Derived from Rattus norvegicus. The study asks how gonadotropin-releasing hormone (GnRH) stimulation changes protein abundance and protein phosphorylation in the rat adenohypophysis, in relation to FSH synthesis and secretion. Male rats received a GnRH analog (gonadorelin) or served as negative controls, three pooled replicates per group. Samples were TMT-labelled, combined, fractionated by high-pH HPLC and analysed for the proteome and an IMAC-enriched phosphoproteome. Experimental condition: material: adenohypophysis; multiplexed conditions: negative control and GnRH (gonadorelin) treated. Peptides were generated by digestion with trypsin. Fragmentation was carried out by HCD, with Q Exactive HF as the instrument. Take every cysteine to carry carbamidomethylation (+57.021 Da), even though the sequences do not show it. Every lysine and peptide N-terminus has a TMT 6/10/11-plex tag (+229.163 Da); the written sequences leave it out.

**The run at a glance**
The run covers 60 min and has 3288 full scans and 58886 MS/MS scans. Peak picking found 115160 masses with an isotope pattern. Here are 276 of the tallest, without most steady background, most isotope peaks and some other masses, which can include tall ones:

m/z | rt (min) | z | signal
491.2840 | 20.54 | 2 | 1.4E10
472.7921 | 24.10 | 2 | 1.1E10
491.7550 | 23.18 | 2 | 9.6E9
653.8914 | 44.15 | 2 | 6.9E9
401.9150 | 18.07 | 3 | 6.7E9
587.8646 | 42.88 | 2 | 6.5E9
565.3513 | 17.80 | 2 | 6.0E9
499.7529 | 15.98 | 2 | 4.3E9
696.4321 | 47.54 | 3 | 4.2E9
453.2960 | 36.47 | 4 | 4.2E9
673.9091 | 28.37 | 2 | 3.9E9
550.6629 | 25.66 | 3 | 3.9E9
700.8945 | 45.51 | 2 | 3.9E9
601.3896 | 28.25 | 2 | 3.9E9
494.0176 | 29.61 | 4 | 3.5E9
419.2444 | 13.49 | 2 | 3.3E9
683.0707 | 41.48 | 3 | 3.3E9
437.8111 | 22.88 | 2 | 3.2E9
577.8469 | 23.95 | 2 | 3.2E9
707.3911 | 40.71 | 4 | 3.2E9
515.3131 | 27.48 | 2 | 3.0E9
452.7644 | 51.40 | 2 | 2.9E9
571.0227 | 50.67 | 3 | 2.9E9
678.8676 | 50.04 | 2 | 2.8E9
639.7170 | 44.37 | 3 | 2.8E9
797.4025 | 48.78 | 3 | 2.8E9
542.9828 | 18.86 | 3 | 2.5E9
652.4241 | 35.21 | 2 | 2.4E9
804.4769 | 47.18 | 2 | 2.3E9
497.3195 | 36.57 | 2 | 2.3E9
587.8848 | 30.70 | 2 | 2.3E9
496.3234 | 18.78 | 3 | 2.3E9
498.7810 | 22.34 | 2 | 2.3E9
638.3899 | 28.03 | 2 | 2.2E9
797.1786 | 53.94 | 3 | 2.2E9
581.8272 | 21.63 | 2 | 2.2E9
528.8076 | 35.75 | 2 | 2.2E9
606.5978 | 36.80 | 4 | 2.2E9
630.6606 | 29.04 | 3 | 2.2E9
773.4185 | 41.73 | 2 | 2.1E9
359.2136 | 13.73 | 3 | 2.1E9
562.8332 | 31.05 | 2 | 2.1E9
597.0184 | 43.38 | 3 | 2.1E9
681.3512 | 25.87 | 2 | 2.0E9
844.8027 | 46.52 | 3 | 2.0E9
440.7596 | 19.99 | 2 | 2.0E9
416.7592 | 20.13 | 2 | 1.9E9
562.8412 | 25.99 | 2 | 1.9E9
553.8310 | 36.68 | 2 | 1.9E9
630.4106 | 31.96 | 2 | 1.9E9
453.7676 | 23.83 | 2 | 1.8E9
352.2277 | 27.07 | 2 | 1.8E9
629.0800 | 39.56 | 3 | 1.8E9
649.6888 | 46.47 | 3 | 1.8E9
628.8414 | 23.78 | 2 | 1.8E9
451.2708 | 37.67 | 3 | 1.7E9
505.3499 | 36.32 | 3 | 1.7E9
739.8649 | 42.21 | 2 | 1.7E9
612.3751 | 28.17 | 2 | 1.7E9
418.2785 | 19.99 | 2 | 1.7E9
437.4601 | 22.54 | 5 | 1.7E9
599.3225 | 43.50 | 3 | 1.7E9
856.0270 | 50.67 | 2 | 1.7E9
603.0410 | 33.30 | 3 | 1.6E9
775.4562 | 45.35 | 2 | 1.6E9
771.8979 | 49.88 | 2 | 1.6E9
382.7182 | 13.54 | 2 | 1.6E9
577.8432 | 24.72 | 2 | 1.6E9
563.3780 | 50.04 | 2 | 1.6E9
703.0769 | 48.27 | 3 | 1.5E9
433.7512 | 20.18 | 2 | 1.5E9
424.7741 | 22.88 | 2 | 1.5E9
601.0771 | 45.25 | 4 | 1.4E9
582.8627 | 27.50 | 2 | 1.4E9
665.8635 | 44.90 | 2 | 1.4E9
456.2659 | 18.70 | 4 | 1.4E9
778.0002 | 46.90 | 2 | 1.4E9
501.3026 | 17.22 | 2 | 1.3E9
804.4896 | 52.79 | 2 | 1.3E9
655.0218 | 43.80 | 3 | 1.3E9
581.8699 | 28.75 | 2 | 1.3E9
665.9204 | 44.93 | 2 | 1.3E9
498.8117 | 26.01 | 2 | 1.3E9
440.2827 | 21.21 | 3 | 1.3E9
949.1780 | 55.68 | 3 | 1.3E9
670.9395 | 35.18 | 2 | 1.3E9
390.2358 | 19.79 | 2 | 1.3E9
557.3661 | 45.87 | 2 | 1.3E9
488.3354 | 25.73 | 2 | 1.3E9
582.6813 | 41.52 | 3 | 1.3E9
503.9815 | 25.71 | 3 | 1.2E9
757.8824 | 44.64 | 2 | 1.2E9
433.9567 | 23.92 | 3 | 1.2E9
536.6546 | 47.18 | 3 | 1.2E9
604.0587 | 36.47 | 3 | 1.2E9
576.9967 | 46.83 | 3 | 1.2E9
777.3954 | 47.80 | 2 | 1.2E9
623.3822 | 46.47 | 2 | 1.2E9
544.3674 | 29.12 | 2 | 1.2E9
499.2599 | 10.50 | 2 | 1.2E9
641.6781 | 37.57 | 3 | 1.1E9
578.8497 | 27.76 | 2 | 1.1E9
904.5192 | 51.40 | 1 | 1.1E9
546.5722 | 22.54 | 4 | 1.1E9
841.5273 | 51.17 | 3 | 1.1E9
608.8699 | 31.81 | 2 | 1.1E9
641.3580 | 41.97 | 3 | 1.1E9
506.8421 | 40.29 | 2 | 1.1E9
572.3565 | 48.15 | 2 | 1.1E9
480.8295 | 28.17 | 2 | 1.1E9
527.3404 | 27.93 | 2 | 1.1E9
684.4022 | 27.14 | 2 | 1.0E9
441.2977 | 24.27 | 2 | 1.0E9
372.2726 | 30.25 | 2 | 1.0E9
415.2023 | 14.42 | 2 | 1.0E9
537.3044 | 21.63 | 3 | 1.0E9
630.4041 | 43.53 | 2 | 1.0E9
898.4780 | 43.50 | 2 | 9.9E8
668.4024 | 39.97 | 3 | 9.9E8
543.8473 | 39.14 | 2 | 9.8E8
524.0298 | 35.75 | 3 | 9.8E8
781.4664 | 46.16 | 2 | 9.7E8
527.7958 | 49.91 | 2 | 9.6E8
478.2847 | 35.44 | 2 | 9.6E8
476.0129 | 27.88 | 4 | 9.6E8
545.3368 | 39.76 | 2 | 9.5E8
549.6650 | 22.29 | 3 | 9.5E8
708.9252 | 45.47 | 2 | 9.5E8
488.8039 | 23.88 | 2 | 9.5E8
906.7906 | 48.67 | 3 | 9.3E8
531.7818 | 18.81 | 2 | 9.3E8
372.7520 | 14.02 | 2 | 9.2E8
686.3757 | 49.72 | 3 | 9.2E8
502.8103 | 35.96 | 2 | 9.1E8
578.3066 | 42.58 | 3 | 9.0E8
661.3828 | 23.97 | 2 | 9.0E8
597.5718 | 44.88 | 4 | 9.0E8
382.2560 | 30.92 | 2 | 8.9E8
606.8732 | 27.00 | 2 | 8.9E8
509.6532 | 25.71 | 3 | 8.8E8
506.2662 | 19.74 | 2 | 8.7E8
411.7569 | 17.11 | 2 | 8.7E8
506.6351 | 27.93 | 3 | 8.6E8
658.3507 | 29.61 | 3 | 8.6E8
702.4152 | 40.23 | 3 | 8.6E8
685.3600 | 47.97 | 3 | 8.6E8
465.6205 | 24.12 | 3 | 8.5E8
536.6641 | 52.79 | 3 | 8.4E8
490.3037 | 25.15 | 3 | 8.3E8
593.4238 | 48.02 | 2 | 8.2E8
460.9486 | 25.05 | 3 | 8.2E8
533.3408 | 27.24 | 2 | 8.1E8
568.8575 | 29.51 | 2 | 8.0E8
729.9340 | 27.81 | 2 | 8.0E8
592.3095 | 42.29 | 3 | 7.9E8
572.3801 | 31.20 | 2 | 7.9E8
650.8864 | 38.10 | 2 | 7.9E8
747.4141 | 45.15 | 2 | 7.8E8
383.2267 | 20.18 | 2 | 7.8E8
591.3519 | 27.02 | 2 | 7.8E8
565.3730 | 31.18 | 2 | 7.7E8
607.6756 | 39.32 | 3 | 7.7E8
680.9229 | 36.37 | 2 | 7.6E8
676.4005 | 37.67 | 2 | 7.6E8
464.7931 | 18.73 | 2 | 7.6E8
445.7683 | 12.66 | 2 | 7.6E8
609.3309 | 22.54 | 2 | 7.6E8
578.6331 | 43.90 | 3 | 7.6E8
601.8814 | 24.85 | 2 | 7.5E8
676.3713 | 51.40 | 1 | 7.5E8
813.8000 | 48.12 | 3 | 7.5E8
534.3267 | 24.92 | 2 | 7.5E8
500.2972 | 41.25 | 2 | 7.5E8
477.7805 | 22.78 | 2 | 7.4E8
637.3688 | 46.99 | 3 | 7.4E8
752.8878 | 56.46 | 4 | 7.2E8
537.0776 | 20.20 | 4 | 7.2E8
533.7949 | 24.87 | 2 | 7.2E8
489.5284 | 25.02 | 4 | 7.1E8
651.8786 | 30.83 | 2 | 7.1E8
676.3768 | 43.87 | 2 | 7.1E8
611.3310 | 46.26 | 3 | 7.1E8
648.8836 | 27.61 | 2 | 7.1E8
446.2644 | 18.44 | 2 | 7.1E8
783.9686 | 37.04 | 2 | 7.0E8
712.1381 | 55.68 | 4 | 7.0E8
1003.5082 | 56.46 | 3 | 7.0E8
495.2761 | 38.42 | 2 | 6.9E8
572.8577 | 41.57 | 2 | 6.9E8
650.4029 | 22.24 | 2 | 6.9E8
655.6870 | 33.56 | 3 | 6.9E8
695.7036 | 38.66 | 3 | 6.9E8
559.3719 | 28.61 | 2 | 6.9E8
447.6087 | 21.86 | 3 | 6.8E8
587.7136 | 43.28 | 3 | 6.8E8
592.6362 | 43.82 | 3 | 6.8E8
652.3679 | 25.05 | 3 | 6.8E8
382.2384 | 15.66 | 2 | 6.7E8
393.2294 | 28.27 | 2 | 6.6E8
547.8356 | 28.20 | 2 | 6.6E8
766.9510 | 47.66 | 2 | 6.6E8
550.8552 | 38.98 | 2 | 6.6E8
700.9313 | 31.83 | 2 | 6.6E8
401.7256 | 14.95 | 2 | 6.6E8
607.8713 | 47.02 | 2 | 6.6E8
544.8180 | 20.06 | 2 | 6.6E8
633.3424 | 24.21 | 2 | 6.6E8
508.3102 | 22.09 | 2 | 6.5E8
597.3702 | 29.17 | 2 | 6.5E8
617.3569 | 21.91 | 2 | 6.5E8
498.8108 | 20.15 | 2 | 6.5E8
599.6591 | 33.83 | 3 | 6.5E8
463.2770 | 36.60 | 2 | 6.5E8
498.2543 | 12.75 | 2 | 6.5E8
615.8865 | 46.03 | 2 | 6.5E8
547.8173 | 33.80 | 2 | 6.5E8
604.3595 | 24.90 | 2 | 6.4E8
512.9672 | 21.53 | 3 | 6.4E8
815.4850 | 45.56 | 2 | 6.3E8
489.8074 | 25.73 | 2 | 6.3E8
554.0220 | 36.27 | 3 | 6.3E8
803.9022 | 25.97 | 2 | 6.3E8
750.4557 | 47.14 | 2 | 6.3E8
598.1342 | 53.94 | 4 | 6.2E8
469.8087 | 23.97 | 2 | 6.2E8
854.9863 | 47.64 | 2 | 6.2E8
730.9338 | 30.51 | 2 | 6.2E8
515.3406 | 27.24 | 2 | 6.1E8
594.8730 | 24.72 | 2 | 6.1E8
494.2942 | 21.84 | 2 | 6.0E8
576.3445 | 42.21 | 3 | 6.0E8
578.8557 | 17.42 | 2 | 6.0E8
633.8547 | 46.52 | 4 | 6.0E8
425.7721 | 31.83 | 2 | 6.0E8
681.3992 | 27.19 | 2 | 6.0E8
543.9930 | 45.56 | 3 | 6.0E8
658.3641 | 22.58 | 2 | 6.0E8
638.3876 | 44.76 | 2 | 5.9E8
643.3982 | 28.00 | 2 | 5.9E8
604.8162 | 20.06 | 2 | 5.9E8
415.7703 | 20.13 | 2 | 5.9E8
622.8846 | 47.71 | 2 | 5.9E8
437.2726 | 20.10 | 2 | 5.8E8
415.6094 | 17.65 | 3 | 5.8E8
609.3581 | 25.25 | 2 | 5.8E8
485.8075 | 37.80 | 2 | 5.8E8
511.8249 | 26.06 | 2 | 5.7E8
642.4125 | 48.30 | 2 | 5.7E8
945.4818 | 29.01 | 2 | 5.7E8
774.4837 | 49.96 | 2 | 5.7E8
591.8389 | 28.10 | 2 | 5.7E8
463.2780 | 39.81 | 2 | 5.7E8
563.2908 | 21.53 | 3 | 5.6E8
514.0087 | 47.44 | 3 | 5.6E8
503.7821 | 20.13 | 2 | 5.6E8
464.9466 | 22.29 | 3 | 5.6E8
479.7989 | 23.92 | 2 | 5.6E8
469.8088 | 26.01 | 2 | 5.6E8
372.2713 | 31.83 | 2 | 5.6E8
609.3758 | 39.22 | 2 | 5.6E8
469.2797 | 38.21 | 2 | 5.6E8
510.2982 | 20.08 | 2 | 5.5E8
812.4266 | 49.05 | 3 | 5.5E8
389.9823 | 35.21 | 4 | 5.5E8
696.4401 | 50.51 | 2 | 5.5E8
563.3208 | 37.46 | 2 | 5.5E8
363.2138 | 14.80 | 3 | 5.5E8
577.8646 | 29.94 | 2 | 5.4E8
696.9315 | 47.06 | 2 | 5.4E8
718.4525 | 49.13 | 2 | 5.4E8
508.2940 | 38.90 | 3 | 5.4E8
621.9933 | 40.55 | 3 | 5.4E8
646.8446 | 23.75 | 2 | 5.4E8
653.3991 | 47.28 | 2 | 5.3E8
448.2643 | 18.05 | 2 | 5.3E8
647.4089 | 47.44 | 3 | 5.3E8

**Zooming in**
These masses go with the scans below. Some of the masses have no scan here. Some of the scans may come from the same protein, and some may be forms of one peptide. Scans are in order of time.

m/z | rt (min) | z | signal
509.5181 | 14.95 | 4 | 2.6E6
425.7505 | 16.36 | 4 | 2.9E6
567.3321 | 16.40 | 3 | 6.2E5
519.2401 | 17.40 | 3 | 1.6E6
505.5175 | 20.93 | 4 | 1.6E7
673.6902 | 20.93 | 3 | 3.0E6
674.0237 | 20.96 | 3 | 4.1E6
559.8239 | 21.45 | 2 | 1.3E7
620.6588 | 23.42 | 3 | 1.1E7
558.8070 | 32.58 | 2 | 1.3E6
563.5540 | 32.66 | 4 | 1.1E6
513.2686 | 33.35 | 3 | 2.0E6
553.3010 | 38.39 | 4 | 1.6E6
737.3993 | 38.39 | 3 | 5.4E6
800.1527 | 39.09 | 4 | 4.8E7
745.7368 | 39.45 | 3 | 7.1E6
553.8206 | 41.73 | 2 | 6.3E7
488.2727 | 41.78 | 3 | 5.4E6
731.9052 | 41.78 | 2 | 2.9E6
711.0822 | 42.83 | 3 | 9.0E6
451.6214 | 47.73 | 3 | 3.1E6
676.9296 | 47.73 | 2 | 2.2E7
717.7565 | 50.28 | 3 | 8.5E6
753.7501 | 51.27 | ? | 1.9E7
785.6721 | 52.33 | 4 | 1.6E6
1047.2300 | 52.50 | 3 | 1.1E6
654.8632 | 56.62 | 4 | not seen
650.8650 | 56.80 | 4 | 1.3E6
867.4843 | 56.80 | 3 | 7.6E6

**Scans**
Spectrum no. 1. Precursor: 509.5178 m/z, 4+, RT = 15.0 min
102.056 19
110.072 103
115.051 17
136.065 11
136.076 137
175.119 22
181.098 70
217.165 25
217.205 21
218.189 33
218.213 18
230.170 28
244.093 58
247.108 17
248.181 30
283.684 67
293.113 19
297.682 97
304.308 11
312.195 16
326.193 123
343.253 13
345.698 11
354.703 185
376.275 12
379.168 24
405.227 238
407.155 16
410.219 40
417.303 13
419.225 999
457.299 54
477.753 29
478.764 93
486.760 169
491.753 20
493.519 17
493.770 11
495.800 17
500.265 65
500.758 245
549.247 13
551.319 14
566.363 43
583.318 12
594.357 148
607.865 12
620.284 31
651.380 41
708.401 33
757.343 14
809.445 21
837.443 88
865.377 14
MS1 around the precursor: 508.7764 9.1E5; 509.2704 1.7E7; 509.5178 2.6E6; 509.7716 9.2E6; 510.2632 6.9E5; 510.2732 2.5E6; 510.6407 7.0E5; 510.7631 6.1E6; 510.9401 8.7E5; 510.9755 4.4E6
Rank 1: KTTNDM(+15.99)IHAENMR
How sure: 90%
Also possible: none in contention
Fragment assignments: {"Imm-E": 102.056, "Imm-H": 110.072, "y1": 175.119, "whole tag": 230.170, "precursor-CH4SO++++": 493.519, "precursor-CH4SO++++ M+1": 493.770, "y4": 549.247, "b6++": 583.318, "y5": 620.284, "y6": 757.343}

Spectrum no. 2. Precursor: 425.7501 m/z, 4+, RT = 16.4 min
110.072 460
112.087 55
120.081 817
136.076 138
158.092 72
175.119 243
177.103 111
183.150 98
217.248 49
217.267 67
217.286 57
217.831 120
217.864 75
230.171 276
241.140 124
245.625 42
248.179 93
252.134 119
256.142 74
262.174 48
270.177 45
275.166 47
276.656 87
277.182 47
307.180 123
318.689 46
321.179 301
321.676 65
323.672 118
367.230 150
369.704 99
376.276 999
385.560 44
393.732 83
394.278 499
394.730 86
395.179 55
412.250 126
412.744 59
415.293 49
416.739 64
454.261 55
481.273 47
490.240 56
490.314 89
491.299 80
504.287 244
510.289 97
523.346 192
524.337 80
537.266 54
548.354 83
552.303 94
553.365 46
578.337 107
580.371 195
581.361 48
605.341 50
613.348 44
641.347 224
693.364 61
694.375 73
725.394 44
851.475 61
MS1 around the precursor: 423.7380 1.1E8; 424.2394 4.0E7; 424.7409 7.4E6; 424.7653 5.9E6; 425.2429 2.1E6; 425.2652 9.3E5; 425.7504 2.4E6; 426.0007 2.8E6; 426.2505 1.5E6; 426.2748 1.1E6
Rank 1: HHHPLPATGFK
How sure: 99%
Also possible: none in contention
Fragment assignments: {"Imm-H": 110.072, "Imm-F": 120.081, "whole tag": 230.171, "y2++": 262.174, "b3++": 321.179, "b1": 367.230, "b4++": 369.704, "y1": 376.276, "y6-NH3++": 416.739, "b2": 504.287, "b7++": 510.289, "y2": 523.346, "y3": 580.371, "a3": 613.348, "b3": 641.347, "b5": 851.475}

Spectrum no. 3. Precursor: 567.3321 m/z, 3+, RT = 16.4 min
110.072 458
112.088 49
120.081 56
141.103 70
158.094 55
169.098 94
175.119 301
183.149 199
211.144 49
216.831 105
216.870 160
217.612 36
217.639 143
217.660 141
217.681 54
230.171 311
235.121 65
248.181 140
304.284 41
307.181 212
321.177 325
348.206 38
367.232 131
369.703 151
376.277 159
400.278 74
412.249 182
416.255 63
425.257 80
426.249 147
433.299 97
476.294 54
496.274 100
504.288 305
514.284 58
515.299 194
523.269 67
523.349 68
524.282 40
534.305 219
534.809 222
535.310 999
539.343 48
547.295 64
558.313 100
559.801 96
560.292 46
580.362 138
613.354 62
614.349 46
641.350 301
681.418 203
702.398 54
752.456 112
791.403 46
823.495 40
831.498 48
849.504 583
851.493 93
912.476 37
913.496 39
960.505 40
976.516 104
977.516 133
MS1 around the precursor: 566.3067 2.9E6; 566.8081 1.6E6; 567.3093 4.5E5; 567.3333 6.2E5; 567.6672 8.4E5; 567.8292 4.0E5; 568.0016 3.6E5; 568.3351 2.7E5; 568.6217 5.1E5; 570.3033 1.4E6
Same neutral mass as scan 2, at another charge and at about the same time. The peaks in common include that scan's b2, b3, b3++, b4++, b5, y1, y2 and y3.
Rank 1: HHHPLPATGFK
How sure: 99%
Also possible: none in contention
Fragment assignments: {"Imm-H": 110.072, "Imm-F": 120.081, "whole tag": 230.171, "b3++": 321.177, "internal-HPL": 348.206, "b1": 367.232, "b4++": 369.703, "y1": 376.277, "y6-H2O++": 416.255, "y6++": 425.257, "b5++": 426.249, "a2": 476.294, "b2": 504.288, "y2": 523.349, "y3": 580.362, "a3": 613.354, "b3": 641.350, "y4": 681.418, "y5": 752.456, "a5": 823.495, "y6-H2O": 831.498, "y6": 849.504, "b5": 851.493}

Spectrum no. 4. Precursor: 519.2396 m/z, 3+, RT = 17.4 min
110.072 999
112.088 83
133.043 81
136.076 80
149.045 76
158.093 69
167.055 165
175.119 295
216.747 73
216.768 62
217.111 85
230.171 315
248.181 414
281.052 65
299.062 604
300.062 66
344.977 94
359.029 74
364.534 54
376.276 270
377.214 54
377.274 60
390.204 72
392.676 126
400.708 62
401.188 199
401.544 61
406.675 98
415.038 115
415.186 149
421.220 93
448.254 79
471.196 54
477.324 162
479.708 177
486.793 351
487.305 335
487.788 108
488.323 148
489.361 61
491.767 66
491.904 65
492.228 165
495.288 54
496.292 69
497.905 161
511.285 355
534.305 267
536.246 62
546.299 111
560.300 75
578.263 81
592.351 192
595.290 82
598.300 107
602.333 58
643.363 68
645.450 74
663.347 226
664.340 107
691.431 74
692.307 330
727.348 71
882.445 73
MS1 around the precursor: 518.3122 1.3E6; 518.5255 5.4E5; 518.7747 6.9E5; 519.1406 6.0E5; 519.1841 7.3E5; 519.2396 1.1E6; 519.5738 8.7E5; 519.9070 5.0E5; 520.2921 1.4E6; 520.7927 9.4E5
Rank 1: CMGNHELYM(+15.99)R
How sure: 99%
Also possible: none in contention
Fragment assignments: {"Imm-H": 110.072, "Imm-R-NH3": 112.088, "Imm-C(cam)": 133.043, "Imm-Y": 136.076, "y1-NH3": 158.093, "y1": 175.119, "whole tag": 230.171, "b1": 390.204, "b5-NH3++": 406.675, "b5++": 415.186, "y3-CH4SO": 421.220, "b6-NH3++": 471.196, "b6++": 479.708, "precursor-CH4SO+++": 497.905, "y4-CH4SO": 534.305, "b7++": 536.246, "b3": 578.263, "y4": 598.300, "y5-CH4SO": 663.347, "b4": 692.307, "y5": 727.348}

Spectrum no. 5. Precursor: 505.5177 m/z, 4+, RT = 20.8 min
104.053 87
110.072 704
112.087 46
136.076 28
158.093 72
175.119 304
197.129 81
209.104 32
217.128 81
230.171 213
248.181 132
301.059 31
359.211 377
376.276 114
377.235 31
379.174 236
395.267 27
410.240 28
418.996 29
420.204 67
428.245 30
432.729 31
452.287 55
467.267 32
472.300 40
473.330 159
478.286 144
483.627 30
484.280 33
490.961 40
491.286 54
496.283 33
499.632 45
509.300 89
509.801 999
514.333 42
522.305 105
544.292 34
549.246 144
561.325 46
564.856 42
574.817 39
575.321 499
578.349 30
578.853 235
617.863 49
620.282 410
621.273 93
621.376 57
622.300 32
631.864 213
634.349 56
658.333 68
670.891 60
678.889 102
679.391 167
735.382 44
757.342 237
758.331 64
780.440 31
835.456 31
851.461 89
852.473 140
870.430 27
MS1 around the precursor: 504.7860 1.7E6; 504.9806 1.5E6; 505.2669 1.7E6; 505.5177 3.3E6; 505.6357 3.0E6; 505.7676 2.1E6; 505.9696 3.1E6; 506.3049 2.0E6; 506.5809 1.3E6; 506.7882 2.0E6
Compared with scan 1, this peptide measures about 16.00 Da lighter. The peaks in common include scan 1's y1, y4, y5 and y6. Moved by the same mass, divided by the ion's charge: that scan's b6++ to 575.321.
Rank 1: KTTNDMIHAENMR
How sure: 99%
Also possible: none in contention
Fragment assignments: {"Imm-M": 104.053, "Imm-H": 110.072, "Imm-R-NH3": 112.087, "y1-NH3": 158.093, "y1": 175.119, "internal-HA": 209.104, "whole tag": 230.171, "y6++": 379.174, "b3++": 395.267, "y3": 420.204, "b4++": 452.287, "b8+++": 467.267, "b5++": 509.801, "y4": 549.246, "b6++": 575.321, "y5": 620.282, "b7++": 631.864, "y6": 757.342, "y7": 870.430}

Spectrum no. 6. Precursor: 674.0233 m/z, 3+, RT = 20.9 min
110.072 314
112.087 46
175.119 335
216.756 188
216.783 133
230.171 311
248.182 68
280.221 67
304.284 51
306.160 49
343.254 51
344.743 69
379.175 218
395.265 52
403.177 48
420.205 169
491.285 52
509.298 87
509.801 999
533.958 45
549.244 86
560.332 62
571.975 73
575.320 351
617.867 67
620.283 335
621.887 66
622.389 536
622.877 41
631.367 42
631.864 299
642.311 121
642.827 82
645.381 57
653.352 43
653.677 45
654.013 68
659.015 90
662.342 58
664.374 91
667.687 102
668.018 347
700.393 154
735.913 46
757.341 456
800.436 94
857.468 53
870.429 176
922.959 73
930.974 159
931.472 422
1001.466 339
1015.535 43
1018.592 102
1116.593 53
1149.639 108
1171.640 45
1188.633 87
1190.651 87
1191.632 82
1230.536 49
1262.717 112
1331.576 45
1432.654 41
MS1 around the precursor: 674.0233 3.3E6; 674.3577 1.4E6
Rank 1: KTTNDMIHAENMR selected as M+1
How sure: 99%
Also possible: none in contention
Fragment assignments: {"Imm-H": 110.072, "Imm-R-NH3": 112.087, "y1": 175.119, "whole tag": 230.171, "y2": 306.160, "b2++": 344.743, "y6++": 379.175, "b3++": 395.265, "y3-NH3": 403.177, "y3": 420.205, "b5++": 509.801, "y4": 549.244, "b6++": 575.320, "y5": 620.283, "b7++": 631.864, "precursor-H2O+++": 667.687, "precursor-NH3+++": 668.018, "b8++": 700.393, "b9++": 735.913, "y6": 757.341, "b10++": 800.436, "y7": 870.429, "y8": 1001.466, "b5": 1018.592, "b6": 1149.639, "y10": 1230.536, "b7": 1262.717, "y11": 1331.576, "y12": 1432.654}

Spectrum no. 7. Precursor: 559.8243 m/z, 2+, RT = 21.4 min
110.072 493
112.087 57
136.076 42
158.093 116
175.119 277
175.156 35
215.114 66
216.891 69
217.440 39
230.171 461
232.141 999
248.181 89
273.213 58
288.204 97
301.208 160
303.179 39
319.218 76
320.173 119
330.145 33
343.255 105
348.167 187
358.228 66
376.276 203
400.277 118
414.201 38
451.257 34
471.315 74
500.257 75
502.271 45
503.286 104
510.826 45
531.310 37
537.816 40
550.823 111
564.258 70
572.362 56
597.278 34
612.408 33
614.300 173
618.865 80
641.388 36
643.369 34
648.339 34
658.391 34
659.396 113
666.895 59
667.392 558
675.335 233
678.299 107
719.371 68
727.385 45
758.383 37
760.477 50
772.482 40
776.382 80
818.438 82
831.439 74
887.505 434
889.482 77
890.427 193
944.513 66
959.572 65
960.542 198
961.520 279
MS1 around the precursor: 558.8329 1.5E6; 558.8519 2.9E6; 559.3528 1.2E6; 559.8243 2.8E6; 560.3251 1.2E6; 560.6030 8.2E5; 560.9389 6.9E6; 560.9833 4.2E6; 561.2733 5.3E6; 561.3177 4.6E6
Rank 1: AVATSLDGR
How sure: 99%
Also possible: none in contention
Fragment assignments: {"Imm-R-NH3": 112.087, "y1-NH3": 158.093, "y1": 175.119, "y2-NH3": 215.114, "whole tag": 230.171, "y2": 232.141, "a1": 273.213, "b1": 301.208, "y3-NH3": 330.145, "b2": 400.277, "b3": 471.315, "precursor-H2O++": 550.823, "b4": 572.362, "b5-H2O": 641.388, "b5": 659.396, "y7": 719.371, "b6": 772.482, "y8": 818.438, "b7": 887.505}

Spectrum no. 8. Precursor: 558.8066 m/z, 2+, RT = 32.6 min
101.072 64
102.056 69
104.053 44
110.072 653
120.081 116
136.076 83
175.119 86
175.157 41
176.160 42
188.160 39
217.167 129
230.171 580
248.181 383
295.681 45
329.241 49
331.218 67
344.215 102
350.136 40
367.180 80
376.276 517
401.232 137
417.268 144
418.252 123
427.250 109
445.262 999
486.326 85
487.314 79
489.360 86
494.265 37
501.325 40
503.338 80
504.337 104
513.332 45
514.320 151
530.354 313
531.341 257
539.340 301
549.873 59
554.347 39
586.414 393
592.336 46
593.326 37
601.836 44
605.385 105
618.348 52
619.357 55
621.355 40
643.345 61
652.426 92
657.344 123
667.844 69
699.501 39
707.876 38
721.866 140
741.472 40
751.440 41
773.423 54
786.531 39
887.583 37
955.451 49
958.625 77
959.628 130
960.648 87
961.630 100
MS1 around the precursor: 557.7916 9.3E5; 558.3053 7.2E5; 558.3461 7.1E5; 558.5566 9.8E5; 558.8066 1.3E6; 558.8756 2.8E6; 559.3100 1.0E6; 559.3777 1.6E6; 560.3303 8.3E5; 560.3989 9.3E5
Rank 1: unknown

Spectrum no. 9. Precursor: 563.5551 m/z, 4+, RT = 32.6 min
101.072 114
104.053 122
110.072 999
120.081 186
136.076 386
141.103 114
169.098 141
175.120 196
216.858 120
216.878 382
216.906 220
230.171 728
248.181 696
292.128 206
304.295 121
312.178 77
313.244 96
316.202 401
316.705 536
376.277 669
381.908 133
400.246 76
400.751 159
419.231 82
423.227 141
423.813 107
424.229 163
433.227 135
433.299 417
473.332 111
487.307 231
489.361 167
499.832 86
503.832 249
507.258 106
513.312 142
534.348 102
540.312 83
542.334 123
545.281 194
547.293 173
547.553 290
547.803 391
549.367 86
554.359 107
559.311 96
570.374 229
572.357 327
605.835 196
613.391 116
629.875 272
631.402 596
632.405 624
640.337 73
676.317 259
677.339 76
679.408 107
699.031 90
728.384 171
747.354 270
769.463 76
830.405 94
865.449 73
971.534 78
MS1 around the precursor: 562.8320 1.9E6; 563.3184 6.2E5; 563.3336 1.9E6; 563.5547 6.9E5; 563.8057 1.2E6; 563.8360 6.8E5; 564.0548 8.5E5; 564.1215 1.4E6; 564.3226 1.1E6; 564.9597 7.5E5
Rank 1: EDAMAM(+15.99)VDHCLKK
How sure: 95%
Also possible: none in contention
Fragment assignments: {"Imm-M": 104.053, "Imm-H": 110.072, "whole tag": 230.171, "y1": 376.277, "y5+++": 381.908, "y3++": 423.813, "y4++": 503.832, "b3": 545.281, "precursor-CH4SO++++": 547.553, "precursor-CH4SO++++ M+1": 547.803, "y5++": 572.357, "y6++": 629.875, "b4": 676.317, "y7++": 679.408, "b5": 747.354}

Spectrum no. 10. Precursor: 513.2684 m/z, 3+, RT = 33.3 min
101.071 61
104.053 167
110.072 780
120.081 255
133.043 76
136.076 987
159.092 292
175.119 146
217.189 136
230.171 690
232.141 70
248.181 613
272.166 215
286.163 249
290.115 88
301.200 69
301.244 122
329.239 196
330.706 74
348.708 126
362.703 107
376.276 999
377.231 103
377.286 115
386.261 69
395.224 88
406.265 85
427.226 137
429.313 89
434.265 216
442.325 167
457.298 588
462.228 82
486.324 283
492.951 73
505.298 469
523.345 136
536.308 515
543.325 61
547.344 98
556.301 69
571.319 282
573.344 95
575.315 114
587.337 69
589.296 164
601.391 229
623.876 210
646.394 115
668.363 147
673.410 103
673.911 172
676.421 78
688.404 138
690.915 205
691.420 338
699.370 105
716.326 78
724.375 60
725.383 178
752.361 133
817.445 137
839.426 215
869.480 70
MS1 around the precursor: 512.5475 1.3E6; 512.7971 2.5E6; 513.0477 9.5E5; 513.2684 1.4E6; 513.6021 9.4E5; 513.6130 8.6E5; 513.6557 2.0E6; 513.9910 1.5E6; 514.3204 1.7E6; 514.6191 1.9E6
Rank 1: FQYGNYCK
How sure: 99%
Also possible: none in contention
Fragment assignments: {"Imm-Q": 101.071, "Imm-F": 120.081, "Imm-C(cam)": 133.043, "Imm-Y": 136.076, "whole tag": 230.171, "y1": 376.276, "b2": 505.298, "y2": 536.308, "b3": 668.363, "y3": 699.370, "b4": 725.383, "b5": 839.426}

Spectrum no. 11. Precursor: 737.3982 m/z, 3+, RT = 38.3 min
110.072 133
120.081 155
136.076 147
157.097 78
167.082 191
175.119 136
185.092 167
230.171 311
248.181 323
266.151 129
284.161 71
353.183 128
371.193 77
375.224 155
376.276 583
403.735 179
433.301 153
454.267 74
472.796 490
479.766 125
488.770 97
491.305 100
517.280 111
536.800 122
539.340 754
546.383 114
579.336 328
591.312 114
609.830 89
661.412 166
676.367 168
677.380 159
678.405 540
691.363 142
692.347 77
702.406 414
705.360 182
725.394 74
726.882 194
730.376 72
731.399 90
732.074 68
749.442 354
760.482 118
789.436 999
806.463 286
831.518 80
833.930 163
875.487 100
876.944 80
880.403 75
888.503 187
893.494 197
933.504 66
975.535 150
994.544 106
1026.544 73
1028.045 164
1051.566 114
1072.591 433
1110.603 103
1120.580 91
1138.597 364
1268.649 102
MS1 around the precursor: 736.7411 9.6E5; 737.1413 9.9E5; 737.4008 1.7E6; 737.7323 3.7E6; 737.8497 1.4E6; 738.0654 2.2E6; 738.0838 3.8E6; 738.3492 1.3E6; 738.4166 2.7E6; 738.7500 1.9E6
Rank 1: SYVVAGSTGSPSVSYYK
How sure: 99%
Also possible: none in contention
Fragment assignments: {"Imm-Y": 136.076, "internal-SP-CO": 157.097, "internal-SP-H2O": 167.082, "internal-SP": 185.092, "whole tag": 230.171, "internal-PSV-H2O": 266.151, "internal-PSV": 284.161, "internal-SPSV": 371.193, "y1": 376.276, "y7++": 536.800, "y2": 539.340, "b3": 579.336, "b4": 678.405, "y3": 702.406, "precursor-H2O+++": 731.399, "b5": 749.442, "y4": 789.436, "b6": 806.463, "b7-H2O": 875.487, "y5": 888.503, "b7": 893.494, "y6": 975.535, "b8": 994.544, "b9": 1051.566, "y7": 1072.591, "a10": 1110.603, "b10-H2O": 1120.580, "b10": 1138.597}

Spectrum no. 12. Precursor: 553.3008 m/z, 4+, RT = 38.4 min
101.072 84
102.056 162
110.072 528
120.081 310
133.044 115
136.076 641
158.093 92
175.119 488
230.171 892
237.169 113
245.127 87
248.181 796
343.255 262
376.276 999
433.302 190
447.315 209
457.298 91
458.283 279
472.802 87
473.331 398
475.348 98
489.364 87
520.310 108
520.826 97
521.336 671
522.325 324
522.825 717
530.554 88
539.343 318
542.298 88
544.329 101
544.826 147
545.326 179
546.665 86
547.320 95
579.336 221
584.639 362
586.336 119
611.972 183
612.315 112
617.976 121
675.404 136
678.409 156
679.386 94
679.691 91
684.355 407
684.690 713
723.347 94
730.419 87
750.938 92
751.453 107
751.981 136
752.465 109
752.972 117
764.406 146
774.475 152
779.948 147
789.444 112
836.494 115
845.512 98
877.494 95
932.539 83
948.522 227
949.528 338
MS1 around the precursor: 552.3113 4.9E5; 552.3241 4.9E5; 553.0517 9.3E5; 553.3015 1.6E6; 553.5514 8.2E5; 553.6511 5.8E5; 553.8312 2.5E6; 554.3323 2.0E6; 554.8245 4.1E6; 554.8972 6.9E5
The same neutral mass as scan 11, at another charge and at about the same time. Recurring here: that scan's b3, b4, y1, y2 and y4.
Rank 1: SYVVAGSTGSPSVSYYK
How sure: 90%
Also possible: none in contention
Fragment assignments: {"Imm-Y": 136.076, "whole tag": 230.171, "y1": 376.276, "y2-H2O": 521.336, "y2-NH3": 522.325, "y2": 539.343, "b3": 579.336, "b4": 678.409, "y4": 789.444}
Likely also present: LNFAVASR (2+, m/z 553.83): y1 175.119, b2 457.298, b4 675.404, y7 764.406, b5 774.475, b6 845.512

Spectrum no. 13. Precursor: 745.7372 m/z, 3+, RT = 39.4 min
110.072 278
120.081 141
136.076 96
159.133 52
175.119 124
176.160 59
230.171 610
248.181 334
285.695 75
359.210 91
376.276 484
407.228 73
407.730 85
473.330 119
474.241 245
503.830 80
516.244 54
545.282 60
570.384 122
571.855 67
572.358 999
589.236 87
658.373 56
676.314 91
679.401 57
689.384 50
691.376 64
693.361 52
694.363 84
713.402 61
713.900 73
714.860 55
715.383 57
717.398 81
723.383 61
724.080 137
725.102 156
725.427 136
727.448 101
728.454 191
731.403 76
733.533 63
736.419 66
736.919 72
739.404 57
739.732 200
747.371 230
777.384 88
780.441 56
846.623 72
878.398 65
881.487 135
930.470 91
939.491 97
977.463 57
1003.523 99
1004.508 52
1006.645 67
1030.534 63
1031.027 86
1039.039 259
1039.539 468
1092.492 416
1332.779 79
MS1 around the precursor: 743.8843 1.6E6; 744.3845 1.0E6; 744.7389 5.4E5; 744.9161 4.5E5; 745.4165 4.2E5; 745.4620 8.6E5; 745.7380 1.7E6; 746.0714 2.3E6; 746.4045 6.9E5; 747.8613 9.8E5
Compared with scan 9, this peptide measures about 16.00 Da lighter. Shared peaks include scan 9's b3, b4, y1, y4++, y5++ and y7++.
Rank 1: EDAMAMVDHCLKK
How sure: 99%
Also possible: none in contention
Fragment assignments: {"Imm-H": 110.072, "whole tag": 230.171, "b1": 359.210, "y1": 376.276, "b2": 474.241, "y4++": 503.830, "b3": 545.282, "y5++": 572.358, "b4": 676.314, "y7++": 679.401, "y2": 733.533, "y8-NH3++": 736.419, "y8-NH3++ M+1": 736.919, "precursor-H2O+++": 739.732, "y9++": 780.441, "y3": 846.623, "b6": 878.398, "y11++": 881.487, "b12++": 930.470, "b7": 977.463, "y4": 1006.645, "b8": 1092.492}

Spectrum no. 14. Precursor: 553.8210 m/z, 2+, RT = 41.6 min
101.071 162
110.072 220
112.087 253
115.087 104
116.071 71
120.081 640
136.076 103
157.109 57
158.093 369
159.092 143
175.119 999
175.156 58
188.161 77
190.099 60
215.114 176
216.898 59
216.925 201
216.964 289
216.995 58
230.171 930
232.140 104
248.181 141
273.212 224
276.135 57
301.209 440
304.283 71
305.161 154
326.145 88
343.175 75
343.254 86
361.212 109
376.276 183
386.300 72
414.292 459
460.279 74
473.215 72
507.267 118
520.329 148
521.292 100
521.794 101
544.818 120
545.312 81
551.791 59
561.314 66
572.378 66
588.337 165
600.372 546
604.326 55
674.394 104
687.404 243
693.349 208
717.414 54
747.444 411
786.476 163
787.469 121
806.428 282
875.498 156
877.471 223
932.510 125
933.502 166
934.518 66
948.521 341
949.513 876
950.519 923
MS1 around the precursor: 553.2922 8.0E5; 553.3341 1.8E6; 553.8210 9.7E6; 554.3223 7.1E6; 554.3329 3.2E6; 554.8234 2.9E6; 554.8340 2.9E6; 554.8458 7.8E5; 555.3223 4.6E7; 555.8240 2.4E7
Rank 1: ALWFQGR
How sure: 99%
Also possible: none in contention
Fragment assignments: {"Imm-Q": 101.071, "Imm-R-NH3": 112.087, "Imm-F": 120.081, "y1-H2O": 157.109, "y1-NH3": 158.093, "Imm-W": 159.092, "y1": 175.119, "y2-NH3": 215.114, "whole tag": 230.171, "y2": 232.140, "a1": 273.212, "internal-FQ": 276.135, "b1": 301.209, "y3-NH3": 343.175, "a2": 386.300, "b2": 414.292, "y4": 507.267, "precursor-H2O++": 544.818, "precursor-NH3++": 545.312, "a3": 572.378, "b3": 600.372, "y5": 693.349, "b4": 747.444, "y6": 806.428, "b5": 875.498}

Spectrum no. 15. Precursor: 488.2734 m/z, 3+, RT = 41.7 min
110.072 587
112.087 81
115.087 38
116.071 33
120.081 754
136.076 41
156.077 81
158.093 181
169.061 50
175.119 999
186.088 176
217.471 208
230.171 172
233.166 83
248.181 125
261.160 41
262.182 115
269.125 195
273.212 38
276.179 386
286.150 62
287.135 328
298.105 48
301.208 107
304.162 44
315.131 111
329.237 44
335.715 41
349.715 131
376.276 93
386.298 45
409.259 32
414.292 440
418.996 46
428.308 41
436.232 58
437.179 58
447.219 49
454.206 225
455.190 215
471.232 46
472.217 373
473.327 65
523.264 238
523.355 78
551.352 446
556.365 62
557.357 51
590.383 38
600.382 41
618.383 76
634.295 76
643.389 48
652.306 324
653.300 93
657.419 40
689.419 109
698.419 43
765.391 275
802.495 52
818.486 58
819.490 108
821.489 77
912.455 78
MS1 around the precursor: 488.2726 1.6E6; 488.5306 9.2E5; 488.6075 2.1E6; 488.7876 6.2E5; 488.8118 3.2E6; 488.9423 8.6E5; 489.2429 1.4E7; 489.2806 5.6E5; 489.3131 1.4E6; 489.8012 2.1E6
Rank 1: ALHFLESGGFR
How sure: 99%
Also possible: none in contention
Fragment assignments: {"Imm-H": 110.072, "Imm-R-NH3": 112.087, "Imm-F": 120.081, "y1-NH3": 158.093, "y1": 175.119, "whole tag": 230.171, "internal-FL-CO": 233.166, "internal-FL": 261.160, "a1": 273.212, "b3++": 276.179, "b1": 301.208, "b4++": 349.715, "a2": 386.298, "b2": 414.292, "y4": 436.232, "y5": 523.264, "a3": 523.355, "b3": 551.352, "y6-H2O": 634.295, "y6": 652.306, "b4": 698.419, "y7": 765.391, "y8": 912.455}

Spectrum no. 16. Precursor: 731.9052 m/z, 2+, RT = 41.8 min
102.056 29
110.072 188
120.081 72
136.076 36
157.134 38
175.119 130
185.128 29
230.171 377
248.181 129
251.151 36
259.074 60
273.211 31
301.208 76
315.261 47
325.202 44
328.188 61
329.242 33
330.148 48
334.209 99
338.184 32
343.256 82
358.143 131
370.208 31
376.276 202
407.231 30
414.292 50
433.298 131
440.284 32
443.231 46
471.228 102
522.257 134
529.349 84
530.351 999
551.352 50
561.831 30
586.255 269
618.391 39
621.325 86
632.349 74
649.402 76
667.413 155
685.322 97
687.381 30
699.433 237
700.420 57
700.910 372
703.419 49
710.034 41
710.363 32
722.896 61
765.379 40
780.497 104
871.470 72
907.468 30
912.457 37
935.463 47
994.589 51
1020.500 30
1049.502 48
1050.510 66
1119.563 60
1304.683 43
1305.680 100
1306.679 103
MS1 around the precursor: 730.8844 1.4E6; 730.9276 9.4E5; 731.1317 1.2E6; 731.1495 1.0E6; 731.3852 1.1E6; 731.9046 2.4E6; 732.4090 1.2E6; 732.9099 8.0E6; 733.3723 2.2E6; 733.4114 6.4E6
Same neutral mass as scan 15, at another charge and at about the same time. Shared peaks include that scan's b1, b2, b3, y1 and y8.
Rank 1: ALHFLESGGFR
How sure: 60%
Also possible: something unlisted (40%)
Fragment assignments: {"Imm-E": 102.056, "Imm-H": 110.072, "Imm-F": 120.081, "y1": 175.119, "whole tag": 230.171, "a1": 273.211, "b1": 301.208, "b2": 414.292, "b3": 551.352, "precursor-H2O++": 722.896, "y8": 912.457}

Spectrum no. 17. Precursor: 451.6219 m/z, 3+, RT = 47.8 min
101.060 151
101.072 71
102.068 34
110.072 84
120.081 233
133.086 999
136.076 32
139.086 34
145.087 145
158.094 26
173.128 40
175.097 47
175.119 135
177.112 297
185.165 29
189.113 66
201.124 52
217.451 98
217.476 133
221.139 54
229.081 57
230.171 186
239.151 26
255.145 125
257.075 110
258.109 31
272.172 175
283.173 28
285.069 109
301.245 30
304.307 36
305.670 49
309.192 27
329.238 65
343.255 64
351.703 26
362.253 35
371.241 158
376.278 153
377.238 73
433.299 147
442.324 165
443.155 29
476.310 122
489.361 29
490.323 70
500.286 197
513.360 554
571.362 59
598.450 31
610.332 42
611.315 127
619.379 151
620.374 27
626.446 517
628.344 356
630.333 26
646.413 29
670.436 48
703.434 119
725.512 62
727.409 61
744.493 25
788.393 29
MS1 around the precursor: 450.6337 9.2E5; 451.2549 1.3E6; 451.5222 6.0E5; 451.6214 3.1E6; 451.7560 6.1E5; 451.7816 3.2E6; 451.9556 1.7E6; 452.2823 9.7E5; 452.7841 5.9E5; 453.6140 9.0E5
Rank 1: VLALVQEVPR
How sure: 99%
Also possible: none in contention
Fragment assignments: {"Imm-Q": 101.072, "y1-NH3": 158.094, "y1": 175.119, "whole tag": 230.171, "y2-NH3": 255.145, "y2": 272.172, "a1": 301.245, "y5-H2O++": 305.670, "b1": 329.238, "y3": 371.241, "b2": 442.324, "y4": 500.286, "b3": 513.360, "a4": 598.450, "y5-H2O": 610.332, "y5-NH3": 611.315, "b4": 626.446, "y5": 628.344, "b5": 725.512, "y6": 727.409}

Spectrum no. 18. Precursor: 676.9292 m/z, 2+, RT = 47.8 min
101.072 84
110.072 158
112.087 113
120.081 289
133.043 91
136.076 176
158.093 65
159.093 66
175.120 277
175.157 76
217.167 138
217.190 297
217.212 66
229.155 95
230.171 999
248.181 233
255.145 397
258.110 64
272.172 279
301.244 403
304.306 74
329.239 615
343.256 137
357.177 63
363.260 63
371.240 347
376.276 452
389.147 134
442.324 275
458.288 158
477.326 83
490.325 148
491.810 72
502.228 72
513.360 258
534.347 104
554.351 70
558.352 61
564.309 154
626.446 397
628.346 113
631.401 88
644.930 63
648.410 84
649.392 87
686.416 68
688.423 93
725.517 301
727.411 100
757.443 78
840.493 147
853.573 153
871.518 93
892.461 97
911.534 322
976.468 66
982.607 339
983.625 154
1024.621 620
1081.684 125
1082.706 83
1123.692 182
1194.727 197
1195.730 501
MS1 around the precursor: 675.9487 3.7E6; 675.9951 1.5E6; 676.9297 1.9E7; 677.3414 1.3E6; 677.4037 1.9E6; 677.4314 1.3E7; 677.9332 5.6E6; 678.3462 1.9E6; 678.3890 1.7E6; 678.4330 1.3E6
Same neutral mass as scan 17, in a different charge state and at about the same time. Recurring here: that scan's b3, b4, b5, y1, y2, y3, y5 and y6.
Rank 1: VLALVQEVPR
How sure: 99%
Also possible: none in contention
Fragment assignments: {"Imm-Q": 101.072, "Imm-R-NH3": 112.087, "y1-NH3": 158.093, "y1": 175.120, "whole tag": 230.171, "y2-NH3": 255.145, "internal-QE": 258.110, "y2": 272.172, "a1": 301.244, "b1": 329.239, "internal-VQE": 357.177, "y3": 371.240, "b2": 442.324, "b3": 513.360, "b4": 626.446, "y5": 628.346, "b5": 725.517, "y6": 727.411, "y7": 840.493, "b6": 853.573, "y8": 911.534, "b7": 982.607, "y9": 1024.621, "b8": 1081.684}

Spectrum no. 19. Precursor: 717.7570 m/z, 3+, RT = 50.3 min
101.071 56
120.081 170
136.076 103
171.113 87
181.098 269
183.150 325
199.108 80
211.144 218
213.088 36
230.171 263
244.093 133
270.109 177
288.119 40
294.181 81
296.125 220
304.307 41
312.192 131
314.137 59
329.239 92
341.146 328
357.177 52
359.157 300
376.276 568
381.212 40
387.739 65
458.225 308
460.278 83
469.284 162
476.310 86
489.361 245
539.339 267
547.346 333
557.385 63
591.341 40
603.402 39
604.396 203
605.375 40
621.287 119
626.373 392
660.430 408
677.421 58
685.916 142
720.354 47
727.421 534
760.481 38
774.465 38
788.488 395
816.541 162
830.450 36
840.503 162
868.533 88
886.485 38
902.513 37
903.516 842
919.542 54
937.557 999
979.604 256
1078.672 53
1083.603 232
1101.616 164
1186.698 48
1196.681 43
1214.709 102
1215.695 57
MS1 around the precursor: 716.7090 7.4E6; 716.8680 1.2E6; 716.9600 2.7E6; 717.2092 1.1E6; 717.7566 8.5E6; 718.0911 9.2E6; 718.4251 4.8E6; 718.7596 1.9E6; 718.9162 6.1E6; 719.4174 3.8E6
Rank 1: VFAIQDPTLPLTSYK
How sure: 99%
Also possible: none in contention
Fragment assignments: {"Imm-Q": 101.071, "Imm-F": 120.081, "Imm-Y": 136.076, "internal-PT-CO": 171.113, "internal-PT-H2O": 181.098, "internal-LP-CO": 183.150, "internal-PT": 199.108, "internal-LP": 211.144, "internal-DP": 213.088, "whole tag": 230.171, "internal-QD": 244.093, "internal-PTL-H2O": 294.181, "internal-DPT-H2O": 296.125, "internal-PTL": 312.192, "internal-DPT": 314.137, "b1": 329.239, "internal-QDP": 341.146, "internal-IQD": 357.177, "y1": 376.276, "y6-H2O++": 460.278, "y6++": 469.284, "b2": 476.310, "y2": 539.339, "b3": 547.346, "y3": 626.373, "b4": 660.430, "y4": 727.421, "b5": 788.488, "y5": 840.503, "b6-NH3": 886.485, "b6": 903.516, "y6-H2O": 919.542, "y6": 937.557, "b8-H2O": 1083.603, "b8": 1101.616, "b9-H2O": 1196.681, "b9": 1214.709}

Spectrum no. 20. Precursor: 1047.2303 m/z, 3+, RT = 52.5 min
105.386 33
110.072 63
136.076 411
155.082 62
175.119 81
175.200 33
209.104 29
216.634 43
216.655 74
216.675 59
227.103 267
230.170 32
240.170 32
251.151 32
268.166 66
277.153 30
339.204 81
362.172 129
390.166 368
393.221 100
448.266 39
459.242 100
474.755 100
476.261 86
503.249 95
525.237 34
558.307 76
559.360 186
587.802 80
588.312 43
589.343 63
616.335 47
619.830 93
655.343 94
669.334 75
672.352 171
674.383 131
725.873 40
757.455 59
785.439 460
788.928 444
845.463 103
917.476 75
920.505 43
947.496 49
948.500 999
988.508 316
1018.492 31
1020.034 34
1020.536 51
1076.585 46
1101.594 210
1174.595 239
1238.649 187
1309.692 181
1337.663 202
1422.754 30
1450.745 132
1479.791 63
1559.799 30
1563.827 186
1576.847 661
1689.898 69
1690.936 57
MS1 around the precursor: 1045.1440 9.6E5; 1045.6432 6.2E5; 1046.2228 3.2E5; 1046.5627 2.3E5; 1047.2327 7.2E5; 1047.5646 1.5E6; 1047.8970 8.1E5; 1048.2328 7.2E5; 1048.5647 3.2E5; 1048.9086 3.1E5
Rank 1: NDVNIYPEYILPGIAHLAQDDATIVR
How sure: 99%
Also possible: none in contention
Fragment assignments: {"Imm-H": 110.072, "Imm-Y": 136.076, "internal-PG": 155.082, "y1": 175.119, "internal-AH": 209.104, "internal-PE": 227.103, "whole tag": 230.170, "internal-HL": 251.151, "internal-LPG": 268.166, "internal-IY": 277.153, "internal-PGIA": 339.204, "internal-YPE": 390.166, "b2": 459.242, "internal-PGIAH": 476.261, "internal-IYPE": 503.249, "b3": 558.307, "y5": 559.360, "internal-PGIAHL": 589.343, "internal-PEYIL": 616.335, "y11++": 619.830, "y12++": 655.343, "b4": 672.352, "y6": 674.383, "b5": 785.439, "y15++": 788.928, "y16++": 845.463, "y8": 917.476, "a6": 920.505, "b6": 948.500, "y9": 988.508, "b16++": 1020.034, "b16++ M+1": 1020.536, "b17++": 1076.585, "y10": 1101.594, "b8": 1174.595, "y11": 1238.649, "y12": 1309.692, "b9": 1337.663, "a10": 1422.754, "b10": 1450.745, "y14": 1479.791, "b11": 1563.827, "y15": 1576.847}

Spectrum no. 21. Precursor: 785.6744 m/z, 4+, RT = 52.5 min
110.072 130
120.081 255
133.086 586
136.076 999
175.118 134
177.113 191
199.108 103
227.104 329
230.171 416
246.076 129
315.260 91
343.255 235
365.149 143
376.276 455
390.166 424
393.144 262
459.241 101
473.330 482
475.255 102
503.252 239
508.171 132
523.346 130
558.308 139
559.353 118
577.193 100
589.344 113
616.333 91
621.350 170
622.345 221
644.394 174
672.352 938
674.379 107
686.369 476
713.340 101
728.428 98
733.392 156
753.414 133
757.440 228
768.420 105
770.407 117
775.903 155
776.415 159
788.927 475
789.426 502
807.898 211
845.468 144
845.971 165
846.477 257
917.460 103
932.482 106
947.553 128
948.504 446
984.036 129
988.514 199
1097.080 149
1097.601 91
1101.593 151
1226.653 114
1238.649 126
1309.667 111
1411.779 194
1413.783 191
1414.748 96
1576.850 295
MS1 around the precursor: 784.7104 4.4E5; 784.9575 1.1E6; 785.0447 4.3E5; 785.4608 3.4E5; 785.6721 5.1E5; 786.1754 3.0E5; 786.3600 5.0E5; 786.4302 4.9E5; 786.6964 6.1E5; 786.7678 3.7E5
The same neutral mass as scan 20, in a different charge state and at about the same time. The peaks in common include that scan's y8, y9, y10, y11, y12, y15, y15++ and y16++.
Rank 1: NDVNIYPEYILPGIAHLAQDDATIVR
How sure: 99%
Also possible: none in contention
Fragment assignments: {"Imm-H": 110.072, "Imm-Y": 136.076, "y1": 175.118, "whole tag": 230.171, "internal-YPE": 390.166, "b2": 459.241, "internal-IYPE": 503.252, "b3": 558.308, "y5": 559.353, "internal-PGIAHL": 589.344, "internal-PEYIL": 616.333, "b4": 672.352, "y6": 674.379, "b5-NH3": 768.420, "y15++": 788.927, "y15++ M+1": 789.426, "y16++": 845.468, "y16++ M+1": 845.971, "y16++ M+2": 846.477, "y8": 917.460, "b6": 948.504, "y9": 988.514, "y10": 1101.593, "y11": 1238.649, "y12": 1309.667, "y15": 1576.850}

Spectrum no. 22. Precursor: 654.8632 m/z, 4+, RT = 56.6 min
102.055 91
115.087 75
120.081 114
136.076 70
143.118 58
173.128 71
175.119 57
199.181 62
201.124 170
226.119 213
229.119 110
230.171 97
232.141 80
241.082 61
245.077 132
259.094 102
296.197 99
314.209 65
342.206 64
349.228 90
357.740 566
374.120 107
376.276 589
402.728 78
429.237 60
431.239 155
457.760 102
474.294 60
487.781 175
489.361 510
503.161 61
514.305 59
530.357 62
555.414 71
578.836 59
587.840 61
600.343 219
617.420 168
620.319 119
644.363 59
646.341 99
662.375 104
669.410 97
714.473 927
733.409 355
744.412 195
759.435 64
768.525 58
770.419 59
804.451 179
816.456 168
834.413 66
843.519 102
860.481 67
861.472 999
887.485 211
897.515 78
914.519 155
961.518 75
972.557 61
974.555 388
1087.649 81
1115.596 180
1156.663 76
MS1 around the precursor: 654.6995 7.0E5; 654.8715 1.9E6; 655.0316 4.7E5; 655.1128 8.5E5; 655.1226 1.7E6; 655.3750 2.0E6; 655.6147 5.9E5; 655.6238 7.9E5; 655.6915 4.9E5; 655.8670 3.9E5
Rank 1: DLSAAGIGLLAAATQSLSM(+15.99)PASLGR
How sure: 90%
Also possible: none in contention
Fragment assignments: {"y1": 175.119, "whole tag": 230.171, "y2": 232.141, "y6": 600.343, "b6": 744.412, "y8-CH4SO": 770.419, "y8": 834.413, "b8": 914.519}

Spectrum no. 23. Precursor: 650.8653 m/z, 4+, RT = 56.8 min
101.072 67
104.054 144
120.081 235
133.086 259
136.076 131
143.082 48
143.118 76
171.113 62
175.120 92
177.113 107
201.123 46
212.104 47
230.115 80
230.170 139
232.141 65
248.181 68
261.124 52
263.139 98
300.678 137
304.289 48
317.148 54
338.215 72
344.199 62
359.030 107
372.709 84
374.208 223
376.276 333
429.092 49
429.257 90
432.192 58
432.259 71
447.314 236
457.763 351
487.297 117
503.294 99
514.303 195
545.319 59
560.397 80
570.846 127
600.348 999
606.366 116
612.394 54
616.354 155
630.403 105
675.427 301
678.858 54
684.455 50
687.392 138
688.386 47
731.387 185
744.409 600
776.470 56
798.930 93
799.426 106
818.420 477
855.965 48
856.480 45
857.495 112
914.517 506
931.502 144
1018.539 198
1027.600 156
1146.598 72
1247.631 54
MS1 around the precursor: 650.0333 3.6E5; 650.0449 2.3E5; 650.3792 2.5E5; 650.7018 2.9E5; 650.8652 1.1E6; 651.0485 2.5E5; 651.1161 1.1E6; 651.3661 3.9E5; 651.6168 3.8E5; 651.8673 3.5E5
Relative to scan 22, the neutral mass is about 15.99 Da lighter. Recurring here: that scan's b6, b8, y1, y2 and y6. Moved by the same mass: scan 22's y8 to 818.420.
Rank 1: DLSAAGIGLLAAATQSLSMPASLGR
How sure: 99%
Also possible: none in contention
Fragment assignments: {"Imm-Q": 101.072, "Imm-M": 104.054, "internal-AA": 143.082, "internal-GI-CO": 143.118, "internal-GI": 171.113, "y1": 175.120, "internal-LS": 201.123, "internal-TQ-H2O": 212.104, "internal-TQ": 230.115, "whole tag": 230.170, "y2": 232.141, "y6++": 300.678, "internal-TQS": 317.148, "y4": 432.259, "y5": 503.294, "b3": 545.319, "y6": 600.348, "b4": 616.354, "b5": 687.392, "y7": 731.387, "b6": 744.409, "y8": 818.420, "b7": 857.495, "b8": 914.517, "y9": 931.502, "y10": 1018.539, "b9": 1027.600, "y11": 1146.598}

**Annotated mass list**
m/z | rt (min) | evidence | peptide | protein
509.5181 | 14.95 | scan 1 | KTTNDM(+15.99)IHAENMR | Msn
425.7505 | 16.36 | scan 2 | HHHPLPATGFK | Mepce
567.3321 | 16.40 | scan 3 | HHHPLPATGFK | Mepce
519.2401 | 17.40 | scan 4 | CMGNHELYM(+15.99)R | Msn (or a close relative)
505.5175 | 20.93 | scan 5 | KTTNDMIHAENMR | Msn
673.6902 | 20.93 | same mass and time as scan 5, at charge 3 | KTTNDMIHAENMR | Msn
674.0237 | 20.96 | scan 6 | KTTNDMIHAENMR selected as M+1 | Msn
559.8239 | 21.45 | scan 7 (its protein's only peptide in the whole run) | AVATSLDGR | Wnk2 (rests on one peptide)
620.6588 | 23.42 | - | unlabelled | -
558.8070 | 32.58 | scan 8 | unlabelled | -
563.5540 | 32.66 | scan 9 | EDAMAM(+15.99)VDHCLKK | Matr3
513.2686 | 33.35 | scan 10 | FQYGNYCK | Mepce
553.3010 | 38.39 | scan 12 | SYVVAGSTGSPSVSYYK | Pik3r4
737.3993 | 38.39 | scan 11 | SYVVAGSTGSPSVSYYK | Pik3r4
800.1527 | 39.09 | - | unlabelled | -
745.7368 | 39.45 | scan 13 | EDAMAMVDHCLKK | Matr3
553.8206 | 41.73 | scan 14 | ALWFQGR | Matr3
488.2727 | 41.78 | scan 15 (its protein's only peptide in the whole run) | ALHFLESGGFR | Pycr2 (rests on one peptide)
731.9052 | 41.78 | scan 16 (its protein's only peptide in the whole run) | ALHFLESGGFR (uncertain) | Pycr2, if the peptide is right (rests on one peptide)
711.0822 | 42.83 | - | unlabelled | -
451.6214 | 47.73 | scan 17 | VLALVQEVPR | Pik3r4
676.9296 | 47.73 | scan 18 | VLALVQEVPR | Pik3r4
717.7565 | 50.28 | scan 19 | VFAIQDPTLPLTSYK | Pik3r4
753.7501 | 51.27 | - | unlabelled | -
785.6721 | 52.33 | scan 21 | NDVNIYPEYILPGIAHLAQDDATIVR | Pik3r4
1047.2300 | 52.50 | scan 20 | NDVNIYPEYILPGIAHLAQDDATIVR | Pik3r4
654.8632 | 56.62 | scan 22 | DLSAAGIGLLAAATQSLSM(+15.99)PASLGR | Matr3
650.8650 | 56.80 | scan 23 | DLSAAGIGLLAAATQSLSMPASLGR | Matr3
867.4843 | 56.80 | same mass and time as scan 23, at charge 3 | DLSAAGIGLLAAATQSLSMPASLGR | Matr3

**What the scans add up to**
- Scans 1, 4, 5 and 6: 2 peptides of Moesin (Msn, O35763). These scans cover residues 284-293 and 538-550 of its 577 residues. 1 of the peptides could also come from a close relative.
- Scans 2, 3 and 10: 2 peptides of RNA methyltransferase (Mepce, G3V656). These scans cover residues 368-378 and 384-391 of its 673 residues.
- Scans 9, 13, 14, 22 and 23: 3 peptides of Matrin-3 (Matr3, P43244). These scans cover residues 20-44 and 543-562 of its 845 residues.
- Scans 11, 12, 17, 18, 19, 20 and 21: 4 peptides of Phosphoinositide 3-kinase regulatory subunit 4 (Pik3r4, P0C0R5). These scans cover residues 54-68, 444-479 and 1276-1292 of its 1358 residues.